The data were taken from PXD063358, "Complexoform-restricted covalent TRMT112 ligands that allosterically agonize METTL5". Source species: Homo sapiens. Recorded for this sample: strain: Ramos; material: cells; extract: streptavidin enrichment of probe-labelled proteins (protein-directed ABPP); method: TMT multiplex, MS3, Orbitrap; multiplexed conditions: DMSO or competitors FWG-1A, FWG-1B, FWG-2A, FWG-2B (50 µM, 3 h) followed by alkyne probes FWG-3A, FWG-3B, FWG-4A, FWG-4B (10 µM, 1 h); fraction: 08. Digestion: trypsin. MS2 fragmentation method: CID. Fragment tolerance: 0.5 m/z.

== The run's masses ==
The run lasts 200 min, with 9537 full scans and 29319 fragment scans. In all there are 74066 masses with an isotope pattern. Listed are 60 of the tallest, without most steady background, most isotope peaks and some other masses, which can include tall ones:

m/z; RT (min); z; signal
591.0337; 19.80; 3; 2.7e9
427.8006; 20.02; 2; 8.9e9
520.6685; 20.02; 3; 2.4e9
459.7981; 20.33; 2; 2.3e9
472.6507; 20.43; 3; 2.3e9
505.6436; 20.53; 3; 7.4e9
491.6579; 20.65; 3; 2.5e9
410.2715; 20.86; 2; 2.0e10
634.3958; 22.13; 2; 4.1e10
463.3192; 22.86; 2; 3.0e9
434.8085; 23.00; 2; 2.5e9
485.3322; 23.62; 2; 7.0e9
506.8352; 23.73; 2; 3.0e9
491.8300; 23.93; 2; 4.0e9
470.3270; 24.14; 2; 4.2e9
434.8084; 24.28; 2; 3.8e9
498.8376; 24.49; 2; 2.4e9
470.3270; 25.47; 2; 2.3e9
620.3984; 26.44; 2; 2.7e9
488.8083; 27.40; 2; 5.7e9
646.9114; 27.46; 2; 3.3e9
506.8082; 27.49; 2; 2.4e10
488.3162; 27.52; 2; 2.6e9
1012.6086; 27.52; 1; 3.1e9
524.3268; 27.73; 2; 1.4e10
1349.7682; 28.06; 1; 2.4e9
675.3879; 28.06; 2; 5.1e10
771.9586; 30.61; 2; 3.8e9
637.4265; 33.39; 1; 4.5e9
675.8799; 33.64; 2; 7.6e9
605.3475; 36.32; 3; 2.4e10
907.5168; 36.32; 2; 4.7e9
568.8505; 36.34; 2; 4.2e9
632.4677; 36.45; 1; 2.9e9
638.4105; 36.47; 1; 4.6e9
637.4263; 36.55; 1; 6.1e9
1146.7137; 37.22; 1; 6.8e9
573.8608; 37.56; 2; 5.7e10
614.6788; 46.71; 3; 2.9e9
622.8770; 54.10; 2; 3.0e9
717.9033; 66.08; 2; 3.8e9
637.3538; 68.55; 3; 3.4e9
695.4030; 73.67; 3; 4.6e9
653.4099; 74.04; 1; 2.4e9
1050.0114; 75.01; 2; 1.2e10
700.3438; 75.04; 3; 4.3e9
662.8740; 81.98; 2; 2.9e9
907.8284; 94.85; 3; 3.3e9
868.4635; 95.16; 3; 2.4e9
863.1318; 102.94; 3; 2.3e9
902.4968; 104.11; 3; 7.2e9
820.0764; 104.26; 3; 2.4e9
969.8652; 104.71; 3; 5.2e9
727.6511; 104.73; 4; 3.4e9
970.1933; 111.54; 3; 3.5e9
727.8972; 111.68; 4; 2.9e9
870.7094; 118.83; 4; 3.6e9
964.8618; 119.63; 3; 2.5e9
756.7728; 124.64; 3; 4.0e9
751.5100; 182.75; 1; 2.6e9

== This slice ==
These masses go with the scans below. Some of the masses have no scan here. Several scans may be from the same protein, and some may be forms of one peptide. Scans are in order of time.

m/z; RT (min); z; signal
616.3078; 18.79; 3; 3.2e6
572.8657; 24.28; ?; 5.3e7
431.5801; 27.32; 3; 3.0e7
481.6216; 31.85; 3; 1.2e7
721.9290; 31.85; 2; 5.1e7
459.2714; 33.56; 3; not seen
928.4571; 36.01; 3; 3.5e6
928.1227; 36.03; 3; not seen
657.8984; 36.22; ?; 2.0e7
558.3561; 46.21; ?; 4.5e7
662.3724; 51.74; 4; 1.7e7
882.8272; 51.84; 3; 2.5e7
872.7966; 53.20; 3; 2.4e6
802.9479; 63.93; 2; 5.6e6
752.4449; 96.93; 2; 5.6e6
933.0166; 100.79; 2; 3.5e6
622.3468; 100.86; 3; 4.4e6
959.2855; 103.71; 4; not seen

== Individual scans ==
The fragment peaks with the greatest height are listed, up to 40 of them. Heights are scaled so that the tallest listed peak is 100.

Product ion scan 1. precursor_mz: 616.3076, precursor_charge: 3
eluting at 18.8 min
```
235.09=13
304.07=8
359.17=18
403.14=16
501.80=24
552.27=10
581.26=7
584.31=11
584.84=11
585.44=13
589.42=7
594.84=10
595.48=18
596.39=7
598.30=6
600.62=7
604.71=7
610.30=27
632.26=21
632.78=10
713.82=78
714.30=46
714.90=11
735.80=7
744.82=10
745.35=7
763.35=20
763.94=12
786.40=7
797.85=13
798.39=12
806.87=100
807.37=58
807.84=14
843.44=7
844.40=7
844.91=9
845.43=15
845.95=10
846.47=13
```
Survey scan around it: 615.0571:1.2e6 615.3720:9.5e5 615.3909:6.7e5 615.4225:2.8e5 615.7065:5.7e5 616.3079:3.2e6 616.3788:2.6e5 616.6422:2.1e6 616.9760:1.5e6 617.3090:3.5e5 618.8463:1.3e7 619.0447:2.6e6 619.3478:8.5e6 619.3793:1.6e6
Identified fragments:
- 359.17: y3
- 501.80: y6²⁺
- 552.27: y7²⁺
- 632.26: y8²⁺
- 713.82: y9²⁺
- 763.35: y10²⁺
- 806.87: y11²⁺
- 235.09: b2
- 584.31: b5
- 845.43: b7
- 744.82: b10²⁺
- 304.07: b3-H2O
- 403.14: b4-H2O
- 735.80: b10-H2O²⁺
Match: SM[+15.9949]SVYC[+57.0215]TPNK[+304.2071]PSR (prob. 99%)

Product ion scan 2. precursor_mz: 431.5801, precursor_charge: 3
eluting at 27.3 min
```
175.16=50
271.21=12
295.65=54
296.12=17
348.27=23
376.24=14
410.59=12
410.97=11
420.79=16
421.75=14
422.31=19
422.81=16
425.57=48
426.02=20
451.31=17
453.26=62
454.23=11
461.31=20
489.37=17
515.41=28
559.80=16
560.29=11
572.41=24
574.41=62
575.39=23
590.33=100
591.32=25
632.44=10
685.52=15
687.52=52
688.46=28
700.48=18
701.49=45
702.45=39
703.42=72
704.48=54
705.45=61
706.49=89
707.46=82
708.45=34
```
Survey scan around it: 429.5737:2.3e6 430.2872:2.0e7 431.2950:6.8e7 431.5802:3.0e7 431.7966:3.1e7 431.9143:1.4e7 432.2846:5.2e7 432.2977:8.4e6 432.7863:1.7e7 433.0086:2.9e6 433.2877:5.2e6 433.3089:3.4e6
Identified fragments:
- 175.16: y1
- 453.26: y3
- 590.33: y4
- 295.65: y4²⁺
- 703.42: y5
- 376.24: b1
- 489.37: b2
- 420.79: b5²⁺
- 559.80: b7²⁺
- 572.41: b3-H2O
- 685.52: b4-H2O
- 348.27: a1
- 461.31: a2
- 425.57: p-H2O³⁺
- 454.23: y3 iso1
- 591.32: y4 iso1
Match: [+304.2071]-ALTLHYDR (prob. 99%)

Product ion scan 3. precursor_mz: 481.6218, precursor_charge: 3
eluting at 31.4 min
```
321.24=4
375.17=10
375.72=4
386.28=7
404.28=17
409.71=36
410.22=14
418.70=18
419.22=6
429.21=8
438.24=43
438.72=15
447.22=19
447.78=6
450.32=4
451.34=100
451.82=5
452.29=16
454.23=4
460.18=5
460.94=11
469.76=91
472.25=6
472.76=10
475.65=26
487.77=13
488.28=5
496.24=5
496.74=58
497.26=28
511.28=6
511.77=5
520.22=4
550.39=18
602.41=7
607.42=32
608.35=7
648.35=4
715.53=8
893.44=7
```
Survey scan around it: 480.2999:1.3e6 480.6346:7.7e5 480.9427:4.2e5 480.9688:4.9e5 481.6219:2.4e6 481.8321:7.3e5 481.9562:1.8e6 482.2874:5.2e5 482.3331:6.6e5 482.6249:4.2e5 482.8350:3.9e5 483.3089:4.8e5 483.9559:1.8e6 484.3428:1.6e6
Identified fragments:
- 451.34: y1
- 550.39: y2
- 607.42: y3
- 520.22: y7²⁺
- 404.28: b1
- 648.35: b3
- 375.17: b4²⁺
- 418.70: b5²⁺
- 893.44: b6
- 447.22: b6²⁺
- 496.74: b7²⁺
- 511.28: y7-H2O²⁺
- 409.71: b5-H2O²⁺
- 438.24: b6-H2O²⁺
- 487.77: b7-H2O²⁺
- 475.65: p-H2O³⁺
- 608.35: y3 iso1
Match: [+304.2071]-VPM[+15.9949]TSGVK[+304.2071] (prob. 99%)

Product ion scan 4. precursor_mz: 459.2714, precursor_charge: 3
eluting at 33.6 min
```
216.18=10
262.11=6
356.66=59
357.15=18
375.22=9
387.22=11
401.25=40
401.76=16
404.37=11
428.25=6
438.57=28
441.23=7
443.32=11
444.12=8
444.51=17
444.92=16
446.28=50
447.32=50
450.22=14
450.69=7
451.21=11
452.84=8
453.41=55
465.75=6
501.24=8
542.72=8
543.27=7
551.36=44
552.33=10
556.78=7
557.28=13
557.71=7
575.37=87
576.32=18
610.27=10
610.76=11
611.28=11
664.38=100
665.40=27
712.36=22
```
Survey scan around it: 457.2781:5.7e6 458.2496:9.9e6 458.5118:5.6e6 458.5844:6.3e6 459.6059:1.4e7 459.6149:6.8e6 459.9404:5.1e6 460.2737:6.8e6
Identified fragments:
- 375.22: y3
- 446.28: y4
- 575.37: y5
- 712.36: y6
- 356.66: y6²⁺
- 551.36: b2
- 664.38: b3
- 401.25: b4²⁺
- 465.75: b5²⁺
- 501.24: b6²⁺
- 428.25: y4-H2O
- 557.28: y5-H2O
- 404.37: b1 or y7-H2O²⁺
- 453.41: p-H2O³⁺
- 552.33: b2 iso1
- 576.32: y5 iso1
- 665.40: b3 iso1
Match: [+304.2071]-VFLHEATVR (prob. 99%)

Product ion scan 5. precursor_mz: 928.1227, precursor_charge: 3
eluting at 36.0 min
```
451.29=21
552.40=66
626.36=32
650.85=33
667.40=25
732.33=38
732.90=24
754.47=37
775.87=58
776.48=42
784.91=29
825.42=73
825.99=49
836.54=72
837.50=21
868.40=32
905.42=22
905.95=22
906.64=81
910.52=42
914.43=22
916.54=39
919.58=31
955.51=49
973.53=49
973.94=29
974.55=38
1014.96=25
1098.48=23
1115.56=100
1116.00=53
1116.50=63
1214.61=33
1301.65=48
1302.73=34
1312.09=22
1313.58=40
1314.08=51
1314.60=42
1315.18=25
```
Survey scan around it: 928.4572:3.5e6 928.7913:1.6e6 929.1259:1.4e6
Identified fragments:
- 451.29: y1
- 552.40: y2
- 667.40: y3
- 754.47: y4
- 868.40: y5
- 955.51: y6
- 1115.56: y7
- 1214.61: y8
- 1301.65: y9
- 732.90: y10²⁺
- 776.48: y11²⁺
- 973.94: y16²⁺
- 626.36: b3
- 836.54: b5
- 973.53: b6
- 784.91: b13²⁺
- 914.43: b15²⁺
- 1014.96: b17²⁺
- 1116.00: b19²⁺
- 1098.48: y7-NH3
- 905.42: y15²⁺ or b15-H2O²⁺
- 837.50: b5 iso1
- 1302.73: y9 iso1
Match: [+304.2071]-AYSPLHGGSGSYSVC[+57.0215]SNSDTK[+304.2071] (prob. 99%)

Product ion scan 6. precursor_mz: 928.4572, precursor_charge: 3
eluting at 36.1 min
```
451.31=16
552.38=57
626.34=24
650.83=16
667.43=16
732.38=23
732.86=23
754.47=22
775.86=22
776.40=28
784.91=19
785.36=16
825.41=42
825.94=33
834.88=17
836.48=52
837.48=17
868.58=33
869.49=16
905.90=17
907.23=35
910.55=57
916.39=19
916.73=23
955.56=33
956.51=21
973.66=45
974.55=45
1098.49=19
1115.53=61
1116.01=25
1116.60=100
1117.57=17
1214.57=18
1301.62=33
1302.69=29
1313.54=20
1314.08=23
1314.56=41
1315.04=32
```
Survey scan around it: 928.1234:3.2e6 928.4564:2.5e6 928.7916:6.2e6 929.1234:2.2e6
Identified fragments:
- 451.31: y1
- 552.38: y2
- 667.43: y3
- 754.47: y4
- 868.58: y5
- 955.56: y6
- 1115.53: y7
- 1214.57: y8
- 1301.62: y9
- 776.40: y11²⁺
- 626.34: b3
- 836.48: b5
- 973.66: b6
- 784.91: b13²⁺
- 834.88: b14²⁺
- 1116.01: b19²⁺
- 1098.49: y7-NH3
- 650.83: b11-H2O²⁺
- 732.38: b12-H2O²⁺
- 775.86: b13-H2O²⁺
- 825.41: b14-H2O²⁺
- 837.48: b5 iso1
- 869.49: y5 iso1
- 956.51: y6 iso1
- 1302.69: y9 iso1
Match: [+304.2071]-AYSPLHGGSGSYSVC[+57.0215]SNSDTK[+304.2071] selected as M+1 (prob. 99%)

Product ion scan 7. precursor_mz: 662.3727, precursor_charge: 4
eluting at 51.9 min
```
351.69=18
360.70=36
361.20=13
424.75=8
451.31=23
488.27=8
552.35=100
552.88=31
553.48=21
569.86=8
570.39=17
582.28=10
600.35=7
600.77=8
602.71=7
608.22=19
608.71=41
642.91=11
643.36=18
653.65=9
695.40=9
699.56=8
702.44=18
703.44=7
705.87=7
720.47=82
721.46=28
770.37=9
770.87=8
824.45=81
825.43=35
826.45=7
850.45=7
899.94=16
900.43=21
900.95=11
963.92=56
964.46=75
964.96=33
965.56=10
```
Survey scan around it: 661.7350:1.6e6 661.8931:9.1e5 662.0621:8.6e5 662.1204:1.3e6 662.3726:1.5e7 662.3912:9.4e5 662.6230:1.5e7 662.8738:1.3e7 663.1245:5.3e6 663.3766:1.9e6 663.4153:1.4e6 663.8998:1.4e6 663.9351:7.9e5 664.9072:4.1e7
Identified fragments:
- 451.31: y1
- 552.35: y2
- 720.47: y4
- 360.70: y4²⁺
- 424.75: y5²⁺
- 608.71: y11³⁺
- 582.28: b2
- 695.40: b3
- 824.45: b4
- 705.87: b7²⁺
- 770.37: b8²⁺
- 850.45: b9²⁺
- 900.43: b10²⁺
- 964.46: b11²⁺
- 702.44: y4-H2O
- 721.46: y4 iso1
- 825.43: b4 iso1
Match: [+304.2071]-NYLEPGK[+304.2071]EC[+57.0215]VQPATK[+304.2071] (prob. 99%)

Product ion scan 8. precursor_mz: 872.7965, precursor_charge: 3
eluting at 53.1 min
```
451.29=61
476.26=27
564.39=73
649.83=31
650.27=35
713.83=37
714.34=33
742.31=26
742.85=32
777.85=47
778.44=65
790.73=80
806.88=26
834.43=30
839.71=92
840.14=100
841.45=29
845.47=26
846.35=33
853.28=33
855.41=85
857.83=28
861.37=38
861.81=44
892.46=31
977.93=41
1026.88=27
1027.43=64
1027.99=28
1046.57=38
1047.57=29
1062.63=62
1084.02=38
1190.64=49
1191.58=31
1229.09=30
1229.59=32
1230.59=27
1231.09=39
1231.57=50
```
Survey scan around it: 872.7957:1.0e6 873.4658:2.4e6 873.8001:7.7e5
Identified fragments:
- 451.29: y1
- 564.39: y2
- 834.43: y5
- 1062.63: y8
- 1190.64: y10
- 476.26: b2
- 846.35: b5
- 1046.57: b7
- 649.83: b9²⁺
- 713.83: b10²⁺
- 742.85: b11²⁺
- 777.85: b12²⁺
- 806.88: b13²⁺
- 977.93: b17²⁺
- 1027.43: b18²⁺
- 1084.02: b19²⁺
- 1047.57: b7 iso1
- 1191.58: y10 iso1
Match: [+304.2071]-GNPIC[+57.0215]SLHDQGAGGNGNVLK[+304.2071] (prob. 99%)

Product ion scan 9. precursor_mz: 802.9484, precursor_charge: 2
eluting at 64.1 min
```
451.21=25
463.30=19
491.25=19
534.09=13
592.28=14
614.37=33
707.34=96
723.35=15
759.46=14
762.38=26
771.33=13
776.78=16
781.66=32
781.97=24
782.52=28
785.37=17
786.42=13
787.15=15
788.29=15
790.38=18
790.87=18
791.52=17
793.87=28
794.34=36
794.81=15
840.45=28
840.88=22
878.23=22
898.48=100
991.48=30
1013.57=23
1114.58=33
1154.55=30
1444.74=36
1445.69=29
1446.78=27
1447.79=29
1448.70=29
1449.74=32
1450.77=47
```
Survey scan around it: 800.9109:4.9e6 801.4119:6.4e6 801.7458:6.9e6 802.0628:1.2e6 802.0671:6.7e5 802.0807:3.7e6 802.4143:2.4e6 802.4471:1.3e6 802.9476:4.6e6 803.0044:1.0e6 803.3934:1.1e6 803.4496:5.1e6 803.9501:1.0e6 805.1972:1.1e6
Identified fragments:
- 451.21: y1
- 614.37: y2
- 898.48: y5
- 1013.57: y6
- 1114.58: y7
- 491.25: b1
- 592.28: b2
- 707.34: b3
- 991.48: b6
- 1154.55: b7
- 463.30: a1
- 794.34: p-H2O²⁺
Match: [+304.2071]-WTDGNLYK[+304.2071] (prob. 99%)

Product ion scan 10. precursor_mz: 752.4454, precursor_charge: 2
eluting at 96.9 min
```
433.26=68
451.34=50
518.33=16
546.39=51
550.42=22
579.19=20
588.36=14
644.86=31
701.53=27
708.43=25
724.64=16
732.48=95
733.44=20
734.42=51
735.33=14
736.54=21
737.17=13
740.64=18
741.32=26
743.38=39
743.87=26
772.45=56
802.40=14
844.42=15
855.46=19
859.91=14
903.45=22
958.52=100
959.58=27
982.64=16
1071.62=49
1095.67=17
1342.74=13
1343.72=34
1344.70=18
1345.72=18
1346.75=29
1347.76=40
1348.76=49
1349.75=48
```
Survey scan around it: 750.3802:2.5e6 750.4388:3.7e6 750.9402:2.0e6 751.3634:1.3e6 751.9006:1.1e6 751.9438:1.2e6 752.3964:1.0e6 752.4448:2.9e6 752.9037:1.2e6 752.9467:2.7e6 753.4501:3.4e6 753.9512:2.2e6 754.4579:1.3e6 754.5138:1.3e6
Identified fragments:
- 732.48: y6
- 958.52: y8
- 1071.62: y9
- 433.26: b1
- 546.39: b2
- 772.45: b4
- 982.64: b6
- 1095.67: b7
- 844.42: y7-NH3
- 518.33: a2
- 743.38: p-H2O²⁺
- 733.44: y6 iso1
- 959.58: y8 iso1
Match: [+304.2071]-QLPEPLISFR (prob. 99%)

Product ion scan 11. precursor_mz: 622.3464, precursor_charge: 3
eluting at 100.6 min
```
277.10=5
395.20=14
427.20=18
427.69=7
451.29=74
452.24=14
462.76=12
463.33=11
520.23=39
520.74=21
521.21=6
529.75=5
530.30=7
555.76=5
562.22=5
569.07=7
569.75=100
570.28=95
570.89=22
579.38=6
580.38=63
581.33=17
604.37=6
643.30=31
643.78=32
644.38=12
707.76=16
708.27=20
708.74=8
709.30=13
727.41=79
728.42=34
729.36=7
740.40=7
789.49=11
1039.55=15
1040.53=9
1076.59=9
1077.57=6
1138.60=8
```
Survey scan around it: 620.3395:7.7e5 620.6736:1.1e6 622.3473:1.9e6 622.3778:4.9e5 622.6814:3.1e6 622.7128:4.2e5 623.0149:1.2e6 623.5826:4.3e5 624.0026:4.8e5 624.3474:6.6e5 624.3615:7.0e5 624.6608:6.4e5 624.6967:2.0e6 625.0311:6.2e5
Identified fragments:
- 451.29: y1
- 580.38: y2
- 727.41: y3
- 463.33: b2
- 740.40: b4
- 427.20: b5²⁺
- 1039.55: b7
- 520.23: b7²⁺
- 1138.60: b8
- 569.75: b8²⁺
- 643.78: b9²⁺
- 708.27: b10²⁺
- 452.24: y1 iso1
- 581.33: y2 iso1
- 728.42: y3 iso1
- 1040.53: b7 iso1
Match: [+304.2071]-GTNYLADVFEK[+304.2071] (prob. 99%)

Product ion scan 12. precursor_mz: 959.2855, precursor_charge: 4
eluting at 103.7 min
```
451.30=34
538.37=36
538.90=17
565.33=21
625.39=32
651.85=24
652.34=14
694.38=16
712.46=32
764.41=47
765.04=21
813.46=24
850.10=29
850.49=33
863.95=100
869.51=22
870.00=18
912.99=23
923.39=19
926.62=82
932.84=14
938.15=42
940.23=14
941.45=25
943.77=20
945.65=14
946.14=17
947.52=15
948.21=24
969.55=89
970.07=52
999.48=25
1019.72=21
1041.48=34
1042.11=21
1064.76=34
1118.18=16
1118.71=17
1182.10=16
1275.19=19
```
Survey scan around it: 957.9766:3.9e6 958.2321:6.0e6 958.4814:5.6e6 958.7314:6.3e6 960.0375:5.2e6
Identified fragments:
- 451.30: y1
- 538.37: y2
- 625.39: y3
- 712.46: y4
- 813.46: y5
- 999.48: y7
- 850.49: b2
- 947.52: b3
- 538.90: b4²⁺
- 651.85: b6²⁺
- 764.41: b8²⁺
- 869.51: b10²⁺
- 912.99: b11²⁺
- 969.55: b12²⁺
- 1118.18: b15²⁺
- 1182.10: b16²⁺
- 1275.19: b18²⁺
- 694.38: y4-H2O
Match: [+304.2071]-K[+304.2071]LPEPEPQPLSLPSLQNASSLDATSSSK[+304.2071] (prob. 99%)

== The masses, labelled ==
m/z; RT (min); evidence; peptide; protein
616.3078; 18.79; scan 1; SM[+15.9949]SVYC[+57.0215]TPNK[+304.2071]PSR; ATP2A2
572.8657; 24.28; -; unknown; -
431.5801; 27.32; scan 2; [+304.2071]-ALTLHYDR; SARAF
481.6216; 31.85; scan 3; [+304.2071]-VPM[+15.9949]TSGVK[+304.2071]; ATP2A2
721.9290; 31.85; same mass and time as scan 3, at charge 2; [+304.2071]-VPM[+15.9949]TSGVK[+304.2071]; ATP2A2
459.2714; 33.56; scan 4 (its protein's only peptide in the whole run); [+304.2071]-VFLHEATVR; SREBF2 (rests on one peptide)
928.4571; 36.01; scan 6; [+304.2071]-AYSPLHGGSGSYSVC[+57.0215]SNSDTK[+304.2071] selected as M+1; SARAF
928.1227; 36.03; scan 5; [+304.2071]-AYSPLHGGSGSYSVC[+57.0215]SNSDTK[+304.2071]; SARAF
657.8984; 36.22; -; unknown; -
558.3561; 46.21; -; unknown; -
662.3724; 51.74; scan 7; [+304.2071]-NYLEPGK[+304.2071]EC[+57.0215]VQPATK[+304.2071]; ATP2A2
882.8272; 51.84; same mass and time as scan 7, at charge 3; [+304.2071]-NYLEPGK[+304.2071]EC[+57.0215]VQPATK[+304.2071]; ATP2A2
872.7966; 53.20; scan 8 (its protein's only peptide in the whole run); [+304.2071]-GNPIC[+57.0215]SLHDQGAGGNGNVLK[+304.2071]; PFAS (rests on one peptide)
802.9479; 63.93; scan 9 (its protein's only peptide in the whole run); [+304.2071]-WTDGNLYK[+304.2071]; KDM4B (rests on one peptide)
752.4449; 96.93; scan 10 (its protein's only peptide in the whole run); [+304.2071]-QLPEPLISFR; ARHGAP45 (rests on one peptide)
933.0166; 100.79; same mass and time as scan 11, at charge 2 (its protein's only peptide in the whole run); [+304.2071]-GTNYLADVFEK[+304.2071]; S100A7 (rests on one peptide)
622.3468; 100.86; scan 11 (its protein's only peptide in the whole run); [+304.2071]-GTNYLADVFEK[+304.2071]; S100A7 (rests on one peptide)
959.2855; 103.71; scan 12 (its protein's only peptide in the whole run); [+304.2071]-K[+304.2071]LPEPEPQPLSLPSLQNASSLDATSSSK[+304.2071]; DENND1C (rests on one peptide)

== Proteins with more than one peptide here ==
- Scans 1, 3 and 7: 3 peptides of Sarcoplasmic/endoplasmic reticulum calcium ATPase 2 (ATP2A2, P16615). These scans cover residues 493-505, 534-541 and 989-1003 of its 1042 residues.
- Scans 2, 5 and 6: 2 peptides of Store-operated calcium entry-associated regulatory factor (SARAF, Q96BY9). These scans cover residues 44-51 and 306-326 of its 339 residues.